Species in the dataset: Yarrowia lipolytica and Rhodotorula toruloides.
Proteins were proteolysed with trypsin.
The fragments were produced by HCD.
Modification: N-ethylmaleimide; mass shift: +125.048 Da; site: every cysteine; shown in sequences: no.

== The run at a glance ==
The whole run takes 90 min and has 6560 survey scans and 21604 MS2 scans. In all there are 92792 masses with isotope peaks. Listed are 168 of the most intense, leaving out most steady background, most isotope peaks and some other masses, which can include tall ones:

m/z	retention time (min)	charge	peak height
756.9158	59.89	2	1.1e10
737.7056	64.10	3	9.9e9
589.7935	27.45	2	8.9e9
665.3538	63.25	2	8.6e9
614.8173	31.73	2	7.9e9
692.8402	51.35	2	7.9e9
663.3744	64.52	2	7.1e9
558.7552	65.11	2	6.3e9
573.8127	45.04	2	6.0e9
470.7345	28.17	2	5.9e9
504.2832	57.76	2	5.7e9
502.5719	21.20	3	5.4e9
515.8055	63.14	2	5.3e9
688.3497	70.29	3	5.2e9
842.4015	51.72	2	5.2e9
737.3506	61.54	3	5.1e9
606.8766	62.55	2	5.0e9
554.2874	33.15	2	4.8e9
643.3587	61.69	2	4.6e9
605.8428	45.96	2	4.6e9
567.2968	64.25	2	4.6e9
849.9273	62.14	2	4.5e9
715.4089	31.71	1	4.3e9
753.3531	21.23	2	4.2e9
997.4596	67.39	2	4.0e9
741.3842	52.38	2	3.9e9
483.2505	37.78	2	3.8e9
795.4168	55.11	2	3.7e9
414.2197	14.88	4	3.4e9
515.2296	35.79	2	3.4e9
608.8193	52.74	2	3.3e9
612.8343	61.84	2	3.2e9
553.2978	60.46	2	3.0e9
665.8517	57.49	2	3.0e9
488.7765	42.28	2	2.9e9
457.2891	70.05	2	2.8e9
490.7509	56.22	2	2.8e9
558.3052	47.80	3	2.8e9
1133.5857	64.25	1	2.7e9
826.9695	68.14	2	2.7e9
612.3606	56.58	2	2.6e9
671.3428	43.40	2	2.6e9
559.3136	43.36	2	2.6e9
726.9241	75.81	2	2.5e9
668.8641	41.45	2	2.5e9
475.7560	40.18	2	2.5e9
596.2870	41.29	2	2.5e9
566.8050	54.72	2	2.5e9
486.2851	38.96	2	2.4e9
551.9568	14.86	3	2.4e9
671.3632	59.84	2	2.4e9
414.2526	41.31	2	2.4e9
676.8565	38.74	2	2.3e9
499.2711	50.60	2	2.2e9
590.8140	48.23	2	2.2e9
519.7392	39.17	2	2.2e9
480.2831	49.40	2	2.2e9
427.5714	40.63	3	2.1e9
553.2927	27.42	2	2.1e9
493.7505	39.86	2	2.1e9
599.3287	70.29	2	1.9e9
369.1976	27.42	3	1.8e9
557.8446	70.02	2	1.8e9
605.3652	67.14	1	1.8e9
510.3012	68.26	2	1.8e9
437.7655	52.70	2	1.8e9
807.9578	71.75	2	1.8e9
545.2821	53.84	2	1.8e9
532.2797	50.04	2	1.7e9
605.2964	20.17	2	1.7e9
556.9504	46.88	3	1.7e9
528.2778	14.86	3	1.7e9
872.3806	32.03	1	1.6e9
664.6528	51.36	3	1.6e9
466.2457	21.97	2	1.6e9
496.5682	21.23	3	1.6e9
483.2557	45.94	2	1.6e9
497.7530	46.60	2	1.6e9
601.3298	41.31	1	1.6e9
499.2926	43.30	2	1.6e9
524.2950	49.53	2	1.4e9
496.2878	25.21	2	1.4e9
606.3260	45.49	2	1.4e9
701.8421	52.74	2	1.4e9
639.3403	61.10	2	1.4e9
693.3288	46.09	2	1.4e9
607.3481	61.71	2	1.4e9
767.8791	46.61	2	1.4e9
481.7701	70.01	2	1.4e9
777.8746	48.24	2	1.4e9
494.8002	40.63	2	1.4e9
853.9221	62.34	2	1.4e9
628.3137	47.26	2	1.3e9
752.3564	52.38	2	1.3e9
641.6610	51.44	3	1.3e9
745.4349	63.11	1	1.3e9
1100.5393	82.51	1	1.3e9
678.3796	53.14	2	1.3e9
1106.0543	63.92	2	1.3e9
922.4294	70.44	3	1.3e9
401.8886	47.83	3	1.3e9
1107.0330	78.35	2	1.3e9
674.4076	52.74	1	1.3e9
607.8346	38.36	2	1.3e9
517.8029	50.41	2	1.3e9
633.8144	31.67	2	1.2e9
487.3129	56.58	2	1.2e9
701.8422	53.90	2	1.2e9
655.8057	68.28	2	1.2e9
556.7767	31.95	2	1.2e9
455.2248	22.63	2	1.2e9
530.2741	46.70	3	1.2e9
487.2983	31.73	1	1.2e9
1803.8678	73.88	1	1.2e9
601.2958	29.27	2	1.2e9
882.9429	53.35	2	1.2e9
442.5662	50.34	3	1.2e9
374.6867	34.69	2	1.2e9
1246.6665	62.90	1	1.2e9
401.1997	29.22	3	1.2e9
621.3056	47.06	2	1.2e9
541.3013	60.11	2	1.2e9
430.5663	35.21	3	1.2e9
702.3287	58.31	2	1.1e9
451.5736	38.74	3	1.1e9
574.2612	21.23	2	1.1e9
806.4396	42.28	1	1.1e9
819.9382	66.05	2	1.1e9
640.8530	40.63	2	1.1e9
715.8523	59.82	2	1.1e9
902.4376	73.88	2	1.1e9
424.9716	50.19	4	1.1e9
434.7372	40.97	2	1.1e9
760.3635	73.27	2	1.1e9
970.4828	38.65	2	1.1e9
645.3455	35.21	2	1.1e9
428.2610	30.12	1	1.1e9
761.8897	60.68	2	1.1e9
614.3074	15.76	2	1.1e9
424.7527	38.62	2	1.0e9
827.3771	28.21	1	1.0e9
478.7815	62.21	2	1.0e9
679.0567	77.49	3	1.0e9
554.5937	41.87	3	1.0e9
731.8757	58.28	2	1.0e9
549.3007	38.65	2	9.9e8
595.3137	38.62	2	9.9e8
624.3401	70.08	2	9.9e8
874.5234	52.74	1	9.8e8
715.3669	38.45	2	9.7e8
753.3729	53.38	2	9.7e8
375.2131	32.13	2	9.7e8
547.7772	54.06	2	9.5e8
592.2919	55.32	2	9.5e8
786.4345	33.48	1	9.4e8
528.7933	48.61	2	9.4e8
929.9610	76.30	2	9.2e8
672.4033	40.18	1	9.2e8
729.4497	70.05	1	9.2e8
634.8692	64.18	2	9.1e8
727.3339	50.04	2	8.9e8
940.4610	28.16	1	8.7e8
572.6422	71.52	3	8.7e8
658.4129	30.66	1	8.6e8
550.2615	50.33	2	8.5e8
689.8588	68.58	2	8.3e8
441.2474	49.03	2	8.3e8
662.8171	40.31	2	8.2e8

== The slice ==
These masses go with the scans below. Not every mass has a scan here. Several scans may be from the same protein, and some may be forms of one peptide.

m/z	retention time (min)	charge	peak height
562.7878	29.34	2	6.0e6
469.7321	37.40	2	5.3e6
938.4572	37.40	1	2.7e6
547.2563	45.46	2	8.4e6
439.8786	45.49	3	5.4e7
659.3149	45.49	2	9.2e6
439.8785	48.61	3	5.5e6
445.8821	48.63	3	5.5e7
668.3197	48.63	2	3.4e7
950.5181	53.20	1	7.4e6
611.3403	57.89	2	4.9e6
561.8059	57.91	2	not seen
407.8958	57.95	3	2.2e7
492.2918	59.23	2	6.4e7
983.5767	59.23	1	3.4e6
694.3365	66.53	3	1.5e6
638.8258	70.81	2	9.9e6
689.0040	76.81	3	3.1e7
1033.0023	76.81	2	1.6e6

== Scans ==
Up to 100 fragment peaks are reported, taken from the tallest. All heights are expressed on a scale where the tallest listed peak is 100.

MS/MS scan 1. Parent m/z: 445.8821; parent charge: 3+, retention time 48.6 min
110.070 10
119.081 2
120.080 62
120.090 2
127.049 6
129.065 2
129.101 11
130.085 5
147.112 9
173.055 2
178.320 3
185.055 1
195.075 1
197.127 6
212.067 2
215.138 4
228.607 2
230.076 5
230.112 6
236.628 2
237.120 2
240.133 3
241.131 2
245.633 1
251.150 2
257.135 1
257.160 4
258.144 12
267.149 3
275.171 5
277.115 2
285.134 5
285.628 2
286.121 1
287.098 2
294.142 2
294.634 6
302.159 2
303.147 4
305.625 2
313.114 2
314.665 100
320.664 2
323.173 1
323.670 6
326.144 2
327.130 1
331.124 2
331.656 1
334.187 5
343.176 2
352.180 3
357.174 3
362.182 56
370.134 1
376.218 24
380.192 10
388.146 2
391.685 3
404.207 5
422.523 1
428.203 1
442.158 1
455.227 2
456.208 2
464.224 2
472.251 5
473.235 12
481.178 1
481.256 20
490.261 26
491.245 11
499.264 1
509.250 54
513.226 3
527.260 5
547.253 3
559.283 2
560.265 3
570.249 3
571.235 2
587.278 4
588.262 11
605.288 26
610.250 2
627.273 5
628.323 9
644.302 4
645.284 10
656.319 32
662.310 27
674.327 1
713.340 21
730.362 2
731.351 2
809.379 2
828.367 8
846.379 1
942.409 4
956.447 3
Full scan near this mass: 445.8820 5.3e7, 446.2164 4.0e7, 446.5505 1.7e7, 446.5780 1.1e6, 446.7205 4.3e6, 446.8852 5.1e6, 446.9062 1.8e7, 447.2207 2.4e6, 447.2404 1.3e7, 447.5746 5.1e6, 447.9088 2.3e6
Plausible peptides: {"EIHFFGDNTQK": "99%"}
Source protein: Phosphomannomutase (RHTO0S_01e17150g, A0A061ANC2)
Identified fragments: 120.080: imm. F | 362.182: b3-H2O+ | 509.250: b4-H2O+ | 656.319: b5-H2O+ | 662.310: y6+ | 605.288: y5+ | 490.261: y4+ | 376.218: y3+ | 713.340: b6-H2O+ | 473.235: y4-NH3+ | 258.144: y2-NH3+ | 588.262: y5-NH3+ | 129.101: y1-H2O+ | 380.192: b3+ | 110.070: imm. H | 645.284: y6-NH3+ | 147.112: y1+ | 828.367: b7-H2O+ | 294.634: y5-NH3++ | 230.112: internal TQ | 275.171: y2+ | 230.076: internal DN | 130.085: y1-NH3+ | 527.260: b4+ | 285.134: internal HF | 472.251: y4-H2O+ | 942.409: b8-H2O+ | 587.278: y5-H2O+ | 644.302: y6-H2O+ | 257.160: y2-H2O+ | 215.138: a2+ | 303.147: y5++ | 547.253: y9++ | 357.174: b6-H2O++ | 956.447: y8+ | 331.124: internal DNT | 731.351: b6+ | 251.150: internal IH | 809.379: y7+ | 173.055: internal GD | 287.098: internal GDN | 294.142: y5-H2O++ | 313.114: internal DNT-H2O | 237.120: y4-NH3++ | 236.628: y4-H2O++ | 388.146: internal GDNT | 499.264: a4+ | 331.656: y6++ | 245.633: y4++ | 846.379: b7+ | 674.327: b5+

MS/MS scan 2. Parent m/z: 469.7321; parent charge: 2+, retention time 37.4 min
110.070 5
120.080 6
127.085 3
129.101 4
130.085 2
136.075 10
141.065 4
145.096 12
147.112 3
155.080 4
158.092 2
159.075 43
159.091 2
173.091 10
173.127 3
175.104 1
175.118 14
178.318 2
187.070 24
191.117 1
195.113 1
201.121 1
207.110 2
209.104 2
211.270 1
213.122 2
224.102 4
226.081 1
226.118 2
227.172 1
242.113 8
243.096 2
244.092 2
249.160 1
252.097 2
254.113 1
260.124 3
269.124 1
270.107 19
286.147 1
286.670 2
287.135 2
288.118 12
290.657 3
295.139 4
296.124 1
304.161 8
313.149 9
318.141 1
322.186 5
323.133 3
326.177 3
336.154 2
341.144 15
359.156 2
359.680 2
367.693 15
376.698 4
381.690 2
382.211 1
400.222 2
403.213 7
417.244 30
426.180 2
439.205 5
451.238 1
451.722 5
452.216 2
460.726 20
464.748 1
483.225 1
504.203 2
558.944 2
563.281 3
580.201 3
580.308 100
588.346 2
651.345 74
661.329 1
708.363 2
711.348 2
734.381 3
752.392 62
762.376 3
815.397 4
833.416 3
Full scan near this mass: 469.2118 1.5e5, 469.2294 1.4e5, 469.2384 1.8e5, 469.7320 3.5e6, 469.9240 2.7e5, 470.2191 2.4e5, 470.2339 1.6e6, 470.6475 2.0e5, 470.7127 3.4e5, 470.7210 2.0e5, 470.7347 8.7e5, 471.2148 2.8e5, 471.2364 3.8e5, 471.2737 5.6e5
Plausible peptides: {"DATAYLER": "99%"}
Source protein: Uncharacterized protein (AAT19DRAFT_11480, A0A2S9ZWX4)
Identified fragments: 580.308: y4+ | 651.345: y5+ | 752.392: y6+ | 159.075: a2+ | 417.244: y3+ | 187.070: b2+ | 460.726: parent-H2O++ | 270.107: b3-H2O+ | 341.144: b4-H2O+ | 367.693: y6-H2O++ | 175.118: y1+ | 145.096: internal AT-CO | 288.118: b3+ | 136.075: imm. Y | 173.091: internal AT | 304.161: y2+ | 403.213: y7-H2O++ | 376.698: y6++ | 155.080: internal AT-H2O | 734.381: y6-H2O+ | 290.657: y4++ | 563.281: y4-NH3+ | 326.177: y5++ | 260.124: a3+ | 504.203: b5-H2O+ | 400.222: y3-NH3+ | 336.154: internal TAY | 359.156: b4+ | 287.135: y2-NH3+ | 158.092: y1-NH3+ | 318.141: internal TAY-H2O | 286.147: y2-H2O+

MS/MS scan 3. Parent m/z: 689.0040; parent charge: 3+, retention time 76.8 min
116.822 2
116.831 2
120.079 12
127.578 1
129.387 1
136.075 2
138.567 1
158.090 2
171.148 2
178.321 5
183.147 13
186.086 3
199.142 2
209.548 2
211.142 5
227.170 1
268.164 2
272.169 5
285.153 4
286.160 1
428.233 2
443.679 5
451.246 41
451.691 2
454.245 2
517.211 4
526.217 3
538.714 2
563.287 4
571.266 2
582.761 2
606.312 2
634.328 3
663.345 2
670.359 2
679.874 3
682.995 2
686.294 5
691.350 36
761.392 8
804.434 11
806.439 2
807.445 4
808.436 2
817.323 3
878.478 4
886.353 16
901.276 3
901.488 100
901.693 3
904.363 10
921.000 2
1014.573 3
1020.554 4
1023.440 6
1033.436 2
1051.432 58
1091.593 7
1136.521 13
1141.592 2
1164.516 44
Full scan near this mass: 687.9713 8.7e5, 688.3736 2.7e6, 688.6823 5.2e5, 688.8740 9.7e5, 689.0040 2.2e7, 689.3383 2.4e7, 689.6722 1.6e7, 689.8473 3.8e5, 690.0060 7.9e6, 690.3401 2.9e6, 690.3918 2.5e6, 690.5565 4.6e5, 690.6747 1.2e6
Plausible peptides: {"REGPMDMSFIPIGAYQPR": "99%"}
Source protein: Metallo-beta-lactamase domain-containing protein (FGENESH: predicted gene_9.399, A0A0K3CKH4)
Identified fragments: 901.488: y8+ | 1051.432: b9+ | 1164.516: b10+ | 451.246: y8++ | 691.350: y6+ | 886.353: b8-H2O+ | 1136.521: a10+ | 183.147: internal IP-CO | 120.079: imm. F | 804.434: y7+ | 904.363: b8+ | 1023.440: a9+ | 443.679: b8-H2O++ | 686.294: b6+ | 211.142: internal IP | 272.169: y2+ | 517.211: b9-H2O++ | 563.287: y4+ | 634.328: y5+ | 526.217: b9++ | 817.323: b7+ | 1014.573: y9+ | 582.761: b10++ | 1033.436: b9-H2O+ | 136.075: imm. Y | 158.090: y1-NH3+ | 571.266: b5+ | 682.995: parent-H2O+++ | 268.164: internal PIG

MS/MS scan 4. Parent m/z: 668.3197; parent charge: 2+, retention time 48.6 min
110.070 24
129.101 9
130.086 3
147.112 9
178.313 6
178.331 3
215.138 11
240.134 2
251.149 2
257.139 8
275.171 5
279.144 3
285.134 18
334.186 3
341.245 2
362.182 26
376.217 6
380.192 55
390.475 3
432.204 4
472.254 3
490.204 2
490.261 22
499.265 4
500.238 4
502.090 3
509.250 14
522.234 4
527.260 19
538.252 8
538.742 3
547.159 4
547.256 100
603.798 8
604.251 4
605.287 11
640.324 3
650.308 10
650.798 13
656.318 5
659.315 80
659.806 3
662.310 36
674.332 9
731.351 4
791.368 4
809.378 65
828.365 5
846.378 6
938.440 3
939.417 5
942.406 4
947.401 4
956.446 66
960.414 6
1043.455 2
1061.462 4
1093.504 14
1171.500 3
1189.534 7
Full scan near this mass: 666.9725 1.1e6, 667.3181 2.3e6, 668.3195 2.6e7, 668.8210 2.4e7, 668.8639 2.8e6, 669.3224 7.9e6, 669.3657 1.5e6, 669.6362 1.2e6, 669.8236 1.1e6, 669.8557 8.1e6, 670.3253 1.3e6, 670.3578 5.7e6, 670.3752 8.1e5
Same neutral mass as scan 1, at another charge and at about the same time. Recurring here: scan 1's y2+, y3+, y4+, y5+, y6+, y7+, y8+ and y9++.
Plausible peptides: {"EIHFFGDNTQK": "99%"}
Source protein: Phosphomannomutase (RHTO0S_01e17150g, A0A061ANC2)
Identified fragments: 547.256: y9++ | 659.315: parent-H2O++ | 956.446: y8+ | 809.378: y7+ | 380.192: b3+ | 662.310: y6+ | 362.182: b3-H2O+ | 110.070: imm. H | 490.261: y4+ | 527.260: b4+ | 285.134: internal HF | 1093.504: y9+ | 509.250: b4-H2O+ | 215.138: a2+ | 605.287: y5+ | 147.112: y1+ | 129.101: y1-H2O+ | 674.332: b5+ | 257.139: internal HF-CO | 603.798: y10++ | 538.252: y9-H2O++ | 1189.534: b10+ | 376.217: y3+ | 846.378: b7+ | 960.414: b8+ | 828.365: b7-H2O+ | 275.171: y2+ | 656.318: b5-H2O+ | 939.417: y8-NH3+ | 499.265: a4+ | 432.204: internal HFF | 731.351: b6+ | 522.234: b9-H2O++ | 791.368: y7-H2O+ | 1061.462: b9+ | 942.406: b8-H2O+ | 538.742: y9-NH3++ | 659.806: parent-NH3++ | 130.086: y1-NH3+ | 938.440: y8-H2O+ | 472.254: y4-H2O+ | 251.149: internal IH | 1043.455: b9-H2O+

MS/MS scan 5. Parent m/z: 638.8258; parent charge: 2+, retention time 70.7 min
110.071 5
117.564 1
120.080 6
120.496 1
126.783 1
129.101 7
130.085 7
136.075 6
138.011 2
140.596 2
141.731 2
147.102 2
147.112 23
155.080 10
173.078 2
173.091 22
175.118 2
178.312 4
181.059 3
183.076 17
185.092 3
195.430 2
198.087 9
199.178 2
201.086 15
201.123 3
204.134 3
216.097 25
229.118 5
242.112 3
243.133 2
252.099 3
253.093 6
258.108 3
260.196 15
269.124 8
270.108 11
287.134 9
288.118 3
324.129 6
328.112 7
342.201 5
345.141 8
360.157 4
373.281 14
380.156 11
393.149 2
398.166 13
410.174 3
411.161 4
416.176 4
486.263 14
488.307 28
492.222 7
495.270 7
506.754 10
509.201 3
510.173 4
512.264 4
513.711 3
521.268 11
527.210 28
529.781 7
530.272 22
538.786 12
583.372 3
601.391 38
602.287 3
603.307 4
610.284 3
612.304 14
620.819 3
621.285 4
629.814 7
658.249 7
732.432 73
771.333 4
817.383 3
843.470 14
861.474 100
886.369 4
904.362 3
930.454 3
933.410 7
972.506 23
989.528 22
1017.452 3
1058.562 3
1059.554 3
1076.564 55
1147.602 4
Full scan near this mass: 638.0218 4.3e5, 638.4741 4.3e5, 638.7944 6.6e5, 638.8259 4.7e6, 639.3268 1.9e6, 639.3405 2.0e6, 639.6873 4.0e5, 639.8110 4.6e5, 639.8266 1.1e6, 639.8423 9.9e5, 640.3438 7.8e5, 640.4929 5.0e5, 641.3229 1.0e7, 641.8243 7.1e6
Plausible peptides: {"Q(deam)ASQEMLDLLK": "99%"}
Source protein: Phosphomannomutase (RHTO0S_01e17150g, A0A061ANC2)
Identified fragments: 861.474: y7+ | 732.432: y6+ | 1076.564: y9+ | 601.391: y5+ | 527.210: b5-H2O+ | 488.307: y4+ | 216.097: internal SQ | 147.112: y1+ | 972.506: y8-NH3+ | 173.091: a2+ | 530.272: y9-NH3++ | 989.528: y8+ | 183.076: b2-H2O+ | 260.196: y2+ | 201.086: b2+ | 373.281: y3+ | 486.263: y8-H2O++ | 843.470: y7-H2O+ | 398.166: b4-H2O+ | 538.786: y9++ | 270.108: b3-H2O+ | 287.134: internal ASQ | 198.087: internal SQ-H2O | 345.141: internal SQE | 269.124: internal ASQ-H2O | 529.781: y9-H2O++ | 658.249: b6-H2O+ | 130.085: y1-NH3+ | 629.814: parent-H2O++ | 495.270: y8++ | 129.101: y1-H2O+ | 342.201: internal LDL | 229.118: internal LD | 360.157: internal MLD | 771.333: b7-H2O+ | 416.176: b4+ | 1147.602: y10+ | 1017.452: b9+ | 904.362: b8+ | 258.108: internal QE | 201.123: internal LD-CO | 288.118: b3+ | 1058.562: y9-H2O+

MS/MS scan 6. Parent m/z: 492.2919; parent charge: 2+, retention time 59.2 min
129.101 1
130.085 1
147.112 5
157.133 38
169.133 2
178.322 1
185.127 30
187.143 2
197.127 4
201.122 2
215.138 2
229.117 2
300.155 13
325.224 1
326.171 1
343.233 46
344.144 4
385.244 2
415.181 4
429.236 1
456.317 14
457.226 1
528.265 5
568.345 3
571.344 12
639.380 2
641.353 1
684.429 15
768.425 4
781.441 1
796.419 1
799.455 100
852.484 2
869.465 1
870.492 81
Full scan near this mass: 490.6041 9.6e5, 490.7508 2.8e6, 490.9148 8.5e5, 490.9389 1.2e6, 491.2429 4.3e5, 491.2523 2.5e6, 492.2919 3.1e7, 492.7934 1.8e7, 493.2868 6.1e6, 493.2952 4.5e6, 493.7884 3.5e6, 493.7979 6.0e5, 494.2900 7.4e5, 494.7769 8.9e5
Plausible peptides: {"IADLDIPVK": "99%"}
Source protein: Phosphomannomutase (RHTO0S_01e17150g, A0A061ANC2)
Identified fragments: 799.455: y7+ | 870.492: y8+ | 343.233: y3+ | 157.133: a2+ | 185.127: b2+ | 684.429: y6+ | 456.317: y4+ | 300.155: b3+ | 571.344: y5+ | 147.112: y1+ | 528.265: b5+ | 344.144: internal DLD | 415.181: internal ADLD | 197.127: internal PV | 201.122: internal DL-CO | 852.484: y8-H2O+ | 169.133: internal PV-CO | 229.117: internal DL | 130.085: y1-NH3+ | 129.101: y1-H2O+ | 325.224: y3-H2O+ | 641.353: b6+ | 326.171: internal DIP | 457.226: internal DLDI | 781.441: y7-H2O+

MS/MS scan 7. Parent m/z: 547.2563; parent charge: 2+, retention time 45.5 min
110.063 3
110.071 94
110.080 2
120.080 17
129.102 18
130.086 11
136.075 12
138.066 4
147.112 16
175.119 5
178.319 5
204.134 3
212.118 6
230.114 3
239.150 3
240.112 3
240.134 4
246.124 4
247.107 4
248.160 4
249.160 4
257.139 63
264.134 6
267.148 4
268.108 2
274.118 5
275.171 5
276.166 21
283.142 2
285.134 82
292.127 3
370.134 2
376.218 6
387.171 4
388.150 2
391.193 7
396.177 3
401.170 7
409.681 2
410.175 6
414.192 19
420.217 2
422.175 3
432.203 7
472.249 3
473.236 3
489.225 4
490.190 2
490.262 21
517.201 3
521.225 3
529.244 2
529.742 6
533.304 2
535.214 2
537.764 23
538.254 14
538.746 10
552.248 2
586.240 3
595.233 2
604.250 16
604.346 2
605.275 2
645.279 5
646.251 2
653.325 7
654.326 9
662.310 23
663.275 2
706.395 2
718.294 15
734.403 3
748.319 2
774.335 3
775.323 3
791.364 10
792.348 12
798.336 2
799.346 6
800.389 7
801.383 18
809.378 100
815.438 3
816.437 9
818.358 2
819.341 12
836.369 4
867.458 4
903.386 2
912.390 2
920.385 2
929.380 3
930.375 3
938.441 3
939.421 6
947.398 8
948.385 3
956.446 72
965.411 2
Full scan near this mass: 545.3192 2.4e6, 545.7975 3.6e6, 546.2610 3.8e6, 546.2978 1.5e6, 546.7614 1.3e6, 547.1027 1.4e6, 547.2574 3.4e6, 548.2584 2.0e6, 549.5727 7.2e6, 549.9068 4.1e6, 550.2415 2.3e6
Relative to scan 1, the neutral mass is about 242.13 Da lighter. The peaks in common include that scan's y1+, y2+, y3+, y4+, y6+, y7+ and y8+. Shifted by that mass: that scan's b4+ to 285.134 (b2+ here), b5+ to 432.203 (b3+ here), b6+ to 489.225 (b4+ here), b7+ to 604.250 (b5+ here).
Plausible peptides: {"HFFGDNTQK": "99%"}
Source protein: Phosphomannomutase (RHTO0S_01e17150g, A0A061ANC2)
Identified fragments: 809.378: y7+ | 110.071: imm. H | 285.134: b2+ | 956.446: y8+ | 257.139: a2+ | 662.310: y6+ | 490.262: y4+ | 414.192: b3-H2O+ | 129.102: y1-H2O+ | 120.080: imm. F | 147.112: y1+ | 604.250: b5+ | 718.294: b6+ | 538.254: parent-H2O++ | 792.348: y7-NH3+ | 819.341: b7+ | 130.086: y1-NH3+ | 791.364: y7-H2O+ | 538.746: parent-NH3++ | 947.398: b8+ | 401.170: b7-H2O++ | 432.203: b3+ | 939.421: y8-NH3+ | 410.175: b7++ | 376.218: y3+ | 275.171: y2+ | 645.279: y6-NH3+ | 489.225: b4+ | 930.375: b8-NH3+ | 230.114: internal TQ | 473.236: y4-NH3+ | 938.441: y8-H2O+ | 472.249: y4-H2O+ | 586.240: b5-H2O+

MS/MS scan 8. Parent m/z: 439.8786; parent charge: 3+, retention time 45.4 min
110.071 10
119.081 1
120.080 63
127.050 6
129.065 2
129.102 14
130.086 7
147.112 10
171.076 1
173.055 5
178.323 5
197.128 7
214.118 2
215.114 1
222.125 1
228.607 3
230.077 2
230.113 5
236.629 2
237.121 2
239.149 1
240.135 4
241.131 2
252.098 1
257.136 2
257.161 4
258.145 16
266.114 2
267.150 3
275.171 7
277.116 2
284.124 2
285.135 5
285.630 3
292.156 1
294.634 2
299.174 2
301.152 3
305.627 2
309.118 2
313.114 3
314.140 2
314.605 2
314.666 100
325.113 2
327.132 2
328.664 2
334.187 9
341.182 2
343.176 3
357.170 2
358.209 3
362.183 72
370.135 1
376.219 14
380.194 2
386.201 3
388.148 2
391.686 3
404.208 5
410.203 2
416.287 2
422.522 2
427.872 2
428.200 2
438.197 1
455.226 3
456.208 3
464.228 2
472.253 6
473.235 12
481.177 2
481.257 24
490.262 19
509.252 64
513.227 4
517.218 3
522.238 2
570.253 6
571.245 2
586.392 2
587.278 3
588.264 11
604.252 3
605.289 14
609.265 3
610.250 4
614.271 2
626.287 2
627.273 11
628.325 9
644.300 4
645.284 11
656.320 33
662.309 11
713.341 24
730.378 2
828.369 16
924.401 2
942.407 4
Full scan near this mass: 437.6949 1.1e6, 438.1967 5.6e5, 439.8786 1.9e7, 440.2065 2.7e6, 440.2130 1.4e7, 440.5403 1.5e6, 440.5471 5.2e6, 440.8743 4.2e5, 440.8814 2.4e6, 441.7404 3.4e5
Relative to scan 1, the neutral mass is about 18.01 Da lighter. Recurring here: that scan's y1+, y2+, y3+, y4+, y5+ and y6+. Moved by the same mass: that scan's b3+ to 362.183, b4+ to 509.252, b5+ to 656.320, b6+ to 713.341, b7+ to 828.369.
Plausible peptides: {"(pyro)-EIHFFGDNTQK": "70%"}
Source protein: Phosphomannomutase (RHTO0S_01e17150g, A0A061ANC2), if the peptide is right
Identified fragments: 362.183: b3+ | 509.252: b4+ | 120.080: imm. F | 656.320: b5+ | 713.341: b6+ | 481.257: a4+ | 490.262: y4+ | 828.369: b7+ | 258.145: y2-NH3+ | 605.289: y5+ | 129.102: y1-H2O+ | 376.219: y3+ | 473.235: y4-NH3+ | 645.284: y6-NH3+ | 588.264: y5-NH3+ | 662.309: y6+ | 110.071: imm. H | 147.112: y1+ | 334.187: a3+ | 628.325: a5+ | 130.086: y1-NH3+ | 197.128: a2+ | 275.171: y2+ | 472.253: y4-H2O+ | 285.135: internal HF | 230.113: internal TQ | 173.055: internal GD | 257.161: y2-H2O+ | 644.300: y6-H2O+ | 942.407: b8+ | 513.227: b9-H2O++ | 358.209: y3-H2O+ | 587.278: y5-H2O+ | 236.629: y4-H2O++ | 294.634: y5-NH3++ | 237.121: y4-NH3++ | 522.238: b9++ | 328.664: b5++ | 230.077: internal DN | 388.148: internal GDNT | 357.170: b6++ | 924.401: b8-H2O+

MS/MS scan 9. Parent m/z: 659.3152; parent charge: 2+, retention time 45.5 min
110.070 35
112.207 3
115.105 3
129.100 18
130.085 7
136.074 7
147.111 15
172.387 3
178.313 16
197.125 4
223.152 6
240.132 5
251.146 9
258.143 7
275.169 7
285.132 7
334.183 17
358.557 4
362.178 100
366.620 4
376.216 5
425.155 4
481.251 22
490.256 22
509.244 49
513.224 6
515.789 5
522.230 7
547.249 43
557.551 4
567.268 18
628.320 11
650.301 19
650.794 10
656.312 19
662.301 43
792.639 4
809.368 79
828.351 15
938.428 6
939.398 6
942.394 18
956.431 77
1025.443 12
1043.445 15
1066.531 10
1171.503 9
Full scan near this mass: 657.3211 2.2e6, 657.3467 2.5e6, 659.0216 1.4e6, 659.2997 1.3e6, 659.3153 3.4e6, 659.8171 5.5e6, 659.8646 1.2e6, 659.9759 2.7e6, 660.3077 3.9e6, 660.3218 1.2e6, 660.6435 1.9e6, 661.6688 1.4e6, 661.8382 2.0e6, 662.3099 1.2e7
Compared with scan 1, the neutral mass is about 18.01 Da lighter. The peaks in common include scan 1's y1+, y2+, y3+, y4+, y6+, y7+, y8+ and y9++. Moved by the same mass: scan 1's b3+ to 362.178, b4+ to 509.244, b5+ to 656.312, b7+ to 828.351.
Plausible peptides: {"(pyro)-EIHFFGDNTQK": "75%"}
Source protein: Phosphomannomutase (RHTO0S_01e17150g, A0A061ANC2), if the peptide is right
Identified fragments: 362.178: b3+ | 809.368: y7+ | 956.431: y8+ | 509.244: b4+ | 547.249: y9++ | 662.301: y6+ | 110.070: imm. H | 481.251: a4+ | 490.256: y4+ | 656.312: b5+ | 650.301: parent-H2O++ | 942.394: b8+ | 129.100: y1-H2O+ | 334.183: a3+ | 147.111: y1+ | 828.351: b7+ | 1043.445: b9+ | 1025.443: b9-H2O+ | 628.320: a5+ | 650.794: parent-NH3++ | 251.146: internal IH | 1171.503: b10+ | 258.143: y2-NH3+ | 285.132: internal HF | 275.169: y2+ | 130.085: y1-NH3+ | 522.230: b9++ | 513.224: b9-H2O++ | 223.152: internal IH-CO | 938.428: y8-H2O+ | 376.216: y3+ | 197.125: a2+

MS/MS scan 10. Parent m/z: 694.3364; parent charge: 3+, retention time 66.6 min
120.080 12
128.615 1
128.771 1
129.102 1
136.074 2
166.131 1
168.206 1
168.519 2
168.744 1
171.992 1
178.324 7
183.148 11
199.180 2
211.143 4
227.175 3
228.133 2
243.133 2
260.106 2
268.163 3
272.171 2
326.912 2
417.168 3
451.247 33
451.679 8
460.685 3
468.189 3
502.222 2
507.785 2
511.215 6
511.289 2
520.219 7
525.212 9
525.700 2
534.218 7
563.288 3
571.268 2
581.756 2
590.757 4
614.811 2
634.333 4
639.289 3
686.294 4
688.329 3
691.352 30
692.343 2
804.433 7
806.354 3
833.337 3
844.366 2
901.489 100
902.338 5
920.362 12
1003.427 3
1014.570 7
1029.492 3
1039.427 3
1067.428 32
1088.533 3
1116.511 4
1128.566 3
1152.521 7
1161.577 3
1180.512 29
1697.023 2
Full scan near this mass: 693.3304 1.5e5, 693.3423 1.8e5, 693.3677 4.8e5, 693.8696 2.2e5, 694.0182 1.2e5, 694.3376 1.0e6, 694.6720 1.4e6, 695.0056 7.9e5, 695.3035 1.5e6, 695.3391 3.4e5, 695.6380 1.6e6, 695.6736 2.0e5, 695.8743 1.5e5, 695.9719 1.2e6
Against scan 3, the neutral mass is about 16.00 Da heavier. The peaks in common include that scan's y2+, y4+, y5+, y6+, y7+, y8+, y8++ and y9+. Moved by the same mass, divided by the ion's charge: that scan's b7+ to 833.337, b8+ to 920.362, b9+ to 1067.428, b9++ to 534.218, b10+ to 1180.512.
Plausible peptides: {"REGPMDM(ox)SFIPIGAYQPR": "98%"}
Source protein: Metallo-beta-lactamase domain-containing protein (FGENESH: predicted gene_9.399, A0A0K3CKH4)
Identified fragments: 901.489: y8+ | 451.247: y8++ | 1067.428: b9+ | 691.352: y6+ | 1180.512: b10+ | 920.362: b8+ | 120.080: imm. F | 183.148: internal IP-CO | 525.212: b9-H2O++ | 451.679: b8-H2O++ | 804.433: y7+ | 1014.570: y9+ | 1152.521: a10+ | 534.218: b9++ | 902.338: b8-H2O+ | 211.143: internal IP | 590.757: b10++ | 1116.511: b10-CH4SO+ | 686.294: b6+ | 634.333: y5+ | 460.685: b8++ | 563.288: y4+ | 688.329: parent-H2O+++ | 417.168: b7++ | 1039.427: a9+ | 833.337: b7+ | 1003.427: b9-CH4SO+ | 268.163: internal PIG | 639.289: b11++ | 136.074: imm. Y | 272.171: y2+ | 507.785: y9++ | 581.756: b10-H2O++ | 571.268: b5+ | 525.700: b9-NH3++

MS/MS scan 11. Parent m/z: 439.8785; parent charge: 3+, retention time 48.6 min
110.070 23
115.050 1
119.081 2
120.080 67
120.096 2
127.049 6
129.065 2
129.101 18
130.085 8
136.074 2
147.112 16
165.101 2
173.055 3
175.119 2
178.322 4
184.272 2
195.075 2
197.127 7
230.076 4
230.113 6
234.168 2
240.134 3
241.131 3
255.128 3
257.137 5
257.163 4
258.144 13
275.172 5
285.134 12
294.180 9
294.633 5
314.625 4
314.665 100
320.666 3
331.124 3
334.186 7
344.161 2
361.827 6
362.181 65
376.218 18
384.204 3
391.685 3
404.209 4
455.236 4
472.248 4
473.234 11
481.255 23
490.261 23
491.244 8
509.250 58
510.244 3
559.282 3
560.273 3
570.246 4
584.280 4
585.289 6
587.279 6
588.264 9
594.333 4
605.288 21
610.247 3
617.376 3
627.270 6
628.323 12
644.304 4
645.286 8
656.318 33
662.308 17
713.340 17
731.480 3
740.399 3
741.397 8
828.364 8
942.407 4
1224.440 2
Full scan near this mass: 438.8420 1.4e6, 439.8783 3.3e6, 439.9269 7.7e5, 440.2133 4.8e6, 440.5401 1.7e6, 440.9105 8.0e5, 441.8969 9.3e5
Against scan 1, the neutral mass is about 18.01 Da lighter. Recurring here: that scan's y1+, y2+, y3+, y4+, y5+ and y6+. Moved by the same mass: that scan's b3+ to 362.181, b4+ to 509.250, b5+ to 656.318, b6+ to 713.340, b7+ to 828.364.
Plausible peptides: {"(pyro)-EIHFFGDNTQK": "75%"}
Source protein: Phosphomannomutase (RHTO0S_01e17150g, A0A061ANC2), if the peptide is right
Identified fragments: 120.080: imm. F | 362.181: b3+ | 509.250: b4+ | 656.318: b5+ | 481.255: a4+ | 490.261: y4+ | 110.070: imm. H | 605.288: y5+ | 129.101: y1-H2O+ | 376.218: y3+ | 662.308: y6+ | 713.340: b6+ | 147.112: y1+ | 258.144: y2-NH3+ | 628.323: a5+ | 285.134: internal HF | 473.234: y4-NH3+ | 588.264: y5-NH3+ | 130.085: y1-NH3+ | 828.364: b7+ | 491.244: b4-H2O+ | 645.286: y6-NH3+ | 197.127: a2+ | 334.186: a3+ | 587.279: y5-H2O+ | 230.113: internal TQ | 275.172: y2+ | 294.633: y5-NH3++ | 257.137: internal HF-CO | 942.407: b8+ | 644.304: y6-H2O+ | 230.076: internal DN | 472.248: y4-H2O+ | 331.124: internal DNT | 173.055: internal GD | 255.128: b4++

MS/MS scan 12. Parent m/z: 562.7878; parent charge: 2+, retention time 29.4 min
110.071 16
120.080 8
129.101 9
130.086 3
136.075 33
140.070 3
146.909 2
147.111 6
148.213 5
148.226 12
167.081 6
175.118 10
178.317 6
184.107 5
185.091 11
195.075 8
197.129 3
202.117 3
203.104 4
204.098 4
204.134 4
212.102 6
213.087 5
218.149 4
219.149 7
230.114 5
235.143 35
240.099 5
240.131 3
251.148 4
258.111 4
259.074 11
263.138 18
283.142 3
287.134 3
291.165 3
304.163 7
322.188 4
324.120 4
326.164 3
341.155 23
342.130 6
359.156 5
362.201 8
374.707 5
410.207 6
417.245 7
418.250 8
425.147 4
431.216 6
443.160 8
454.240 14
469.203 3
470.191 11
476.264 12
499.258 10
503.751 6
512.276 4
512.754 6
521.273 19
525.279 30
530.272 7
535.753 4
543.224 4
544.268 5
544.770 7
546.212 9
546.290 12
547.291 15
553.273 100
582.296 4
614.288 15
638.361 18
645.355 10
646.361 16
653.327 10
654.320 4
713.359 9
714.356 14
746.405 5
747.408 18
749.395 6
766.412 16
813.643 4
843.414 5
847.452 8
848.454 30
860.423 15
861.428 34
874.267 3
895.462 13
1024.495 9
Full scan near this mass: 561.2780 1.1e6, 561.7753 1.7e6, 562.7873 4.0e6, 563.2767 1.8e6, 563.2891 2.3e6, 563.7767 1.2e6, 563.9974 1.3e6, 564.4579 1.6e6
Plausible peptides: {"QTEQLAIHGQ": "99%"}
Source protein: Phosphomannomutase (RHTO0S_01e17150g, A0A061ANC2)
Identified fragments: 525.279: y5+ | 341.155: y3+ | 263.138: y5++ | 638.361: y6+ | 110.071: imm. H | 766.412: y7+ | 454.240: y4+ | 895.462: y8+ | 470.191: b4-NH3+ | 653.327: b6-H2O+ | 212.102: b2-H2O+ | 749.395: y7-NH3+ | 342.130: b3-NH3+ | 213.087: b2-NH3+ | 230.114: b2+ | 359.156: b3+ | 322.188: internal AIH | 204.098: y2+ | 469.203: b4-H2O+ | 202.117: a2+

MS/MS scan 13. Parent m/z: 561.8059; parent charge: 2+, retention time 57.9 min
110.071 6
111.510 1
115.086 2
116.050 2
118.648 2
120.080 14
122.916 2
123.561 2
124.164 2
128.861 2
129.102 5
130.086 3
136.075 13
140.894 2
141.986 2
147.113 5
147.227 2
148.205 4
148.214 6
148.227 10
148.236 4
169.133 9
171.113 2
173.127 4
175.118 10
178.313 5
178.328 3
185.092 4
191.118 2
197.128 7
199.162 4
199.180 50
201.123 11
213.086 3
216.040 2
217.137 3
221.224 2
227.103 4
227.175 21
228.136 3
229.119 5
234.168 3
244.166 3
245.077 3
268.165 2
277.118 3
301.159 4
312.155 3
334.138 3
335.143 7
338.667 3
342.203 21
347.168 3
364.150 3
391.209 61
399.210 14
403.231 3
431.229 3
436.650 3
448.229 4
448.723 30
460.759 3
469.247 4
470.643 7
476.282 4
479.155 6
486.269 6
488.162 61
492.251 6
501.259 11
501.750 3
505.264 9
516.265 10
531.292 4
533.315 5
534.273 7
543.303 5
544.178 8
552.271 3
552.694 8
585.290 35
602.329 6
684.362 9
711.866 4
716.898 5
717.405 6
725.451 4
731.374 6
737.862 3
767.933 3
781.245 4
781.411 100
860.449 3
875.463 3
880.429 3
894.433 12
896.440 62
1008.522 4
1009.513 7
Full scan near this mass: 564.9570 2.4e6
Plausible peptides: {"LLDPVWSHR": "99%"}
Source protein: Metallo-beta-lactamase domain-containing protein (FGENESH: predicted gene_9.399, A0A0K3CKH4)
Identified fragments: 781.411: y6+ | 896.440: y7+ | 391.209: y6++ | 199.180: a2+ | 585.290: y4+ | 448.723: y7++ | 227.175: b2+ | 342.203: b3+ | 399.210: y3+ | 201.123: internal LD-CO | 175.118: y1+ | 684.362: y5+ | 505.264: y8++ | 169.133: internal PV-CO | 1009.513: y8+ | 197.128: internal PV | 110.071: imm. H | 229.119: internal LD | 185.092: internal DP-CO | 312.155: internal DPV | 213.086: internal DP

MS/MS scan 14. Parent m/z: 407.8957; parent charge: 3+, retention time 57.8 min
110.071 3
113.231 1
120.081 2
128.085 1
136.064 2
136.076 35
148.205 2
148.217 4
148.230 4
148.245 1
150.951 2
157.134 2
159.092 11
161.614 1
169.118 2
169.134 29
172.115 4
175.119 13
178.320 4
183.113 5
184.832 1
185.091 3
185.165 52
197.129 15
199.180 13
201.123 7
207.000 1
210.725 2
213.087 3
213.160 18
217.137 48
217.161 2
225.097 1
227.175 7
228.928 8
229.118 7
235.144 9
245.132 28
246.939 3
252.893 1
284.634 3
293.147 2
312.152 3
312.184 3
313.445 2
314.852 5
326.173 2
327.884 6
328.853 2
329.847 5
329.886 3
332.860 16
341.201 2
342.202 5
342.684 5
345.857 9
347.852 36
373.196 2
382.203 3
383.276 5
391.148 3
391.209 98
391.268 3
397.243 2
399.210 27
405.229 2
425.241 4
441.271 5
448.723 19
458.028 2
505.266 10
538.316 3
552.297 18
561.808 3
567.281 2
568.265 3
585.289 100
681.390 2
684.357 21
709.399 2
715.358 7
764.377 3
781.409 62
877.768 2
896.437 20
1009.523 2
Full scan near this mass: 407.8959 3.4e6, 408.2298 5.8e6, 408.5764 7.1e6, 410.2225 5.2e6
Relative to scan 13, the neutral mass is about 99.07 Da heavier. Recurring here: that scan's y4+, y5+, y6+, y6++, y7+, y7++, y8+ and y8++. Shifted by that mass: scan 13's b3+ to 441.271 (b4+ here).
Plausible peptides: {"VLLDPVWSHR": "99%"}
Source protein: Metallo-beta-lactamase domain-containing protein (FGENESH: predicted gene_9.399, A0A0K3CKH4)
Identified fragments: 585.289: y4+ | 391.209: y6++ | 781.409: y6+ | 185.165: a2+ | 169.134: internal PV-CO | 399.210: y3+ | 684.357: y5+ | 896.437: y7+ | 448.723: y7++ | 213.160: b2+ | 197.129: internal PV | 199.180: internal LL-CO | 175.119: y1+ | 159.092: imm. W | 505.266: y8++ | 227.175: internal LL | 229.118: internal LD | 201.123: internal LD-CO | 441.271: b4+ | 342.684: y5++ | 342.202: internal LLD | 425.241: internal LDPV | 764.377: y6-NH3+ | 284.634: y4-NH3++ | 213.087: internal DP | 185.091: internal DP-CO | 568.265: y4-NH3+ | 561.808: y9++ | 110.071: imm. H | 382.203: y6-H2O++ | 326.173: internal LDP | 567.281: y4-H2O+ | 1009.523: y8+ | 293.147: y4++ | 225.097: internal SH

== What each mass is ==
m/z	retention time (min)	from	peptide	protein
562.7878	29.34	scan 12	QTEQLAIHGQ	Phosphomannomutase (A0A061ANC2)
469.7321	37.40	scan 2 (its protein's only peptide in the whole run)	DATAYLER	Uncharacterized protein (A0A2S9ZWX4) (rests on one peptide)
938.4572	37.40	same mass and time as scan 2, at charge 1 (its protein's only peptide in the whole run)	DATAYLER	Uncharacterized protein (A0A2S9ZWX4) (rests on one peptide)
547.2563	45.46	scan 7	HFFGDNTQK	Phosphomannomutase (A0A061ANC2)
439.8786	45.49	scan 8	(pyro)-EIHFFGDNTQK (uncertain)	Phosphomannomutase (A0A061ANC2), if the peptide is right
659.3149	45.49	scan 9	(pyro)-EIHFFGDNTQK (uncertain)	Phosphomannomutase (A0A061ANC2), if the peptide is right
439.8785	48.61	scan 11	(pyro)-EIHFFGDNTQK (uncertain)	Phosphomannomutase (A0A061ANC2), if the peptide is right
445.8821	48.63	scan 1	EIHFFGDNTQK	Phosphomannomutase (A0A061ANC2)
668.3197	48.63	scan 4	EIHFFGDNTQK	Phosphomannomutase (A0A061ANC2)
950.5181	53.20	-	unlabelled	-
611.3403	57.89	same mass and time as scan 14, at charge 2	VLLDPVWSHR	Metallo-beta-lactamase domain-containing protein (A0A0K3CKH4)
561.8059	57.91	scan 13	LLDPVWSHR	Metallo-beta-lactamase domain-containing protein (A0A0K3CKH4)
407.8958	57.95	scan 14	VLLDPVWSHR	Metallo-beta-lactamase domain-containing protein (A0A0K3CKH4)
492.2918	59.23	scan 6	IADLDIPVK	Phosphomannomutase (A0A061ANC2)
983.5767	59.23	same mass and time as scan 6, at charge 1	IADLDIPVK	Phosphomannomutase (A0A061ANC2)
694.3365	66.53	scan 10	REGPMDM(ox)SFIPIGAYQPR	Metallo-beta-lactamase domain-containing protein (A0A0K3CKH4)
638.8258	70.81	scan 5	Q(deam)ASQEMLDLLK	Phosphomannomutase (A0A061ANC2)
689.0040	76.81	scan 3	REGPMDMSFIPIGAYQPR	Metallo-beta-lactamase domain-containing protein (A0A0K3CKH4)
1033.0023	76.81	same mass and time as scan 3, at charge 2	REGPMDMSFIPIGAYQPR	Metallo-beta-lactamase domain-containing protein (A0A0K3CKH4)

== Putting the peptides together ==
- Scans 1, 4, 5, 6, 7 and 12: 5 peptides of Phosphomannomutase (RHTO0S_01e17150g, A0A061ANC2). These scans cover residues 33-43, 62-71, 120-128 and 216-226 of its 260 residues. Scans 8, 9 and 11 may belong here too.
- Scans 3, 10, 13 and 14: 3 peptides of Metallo-beta-lactamase domain-containing protein (FGENESH: predicted gene_9.399, A0A0K3CKH4). These scans cover residues 154-163 and 343-360 of its 439 residues.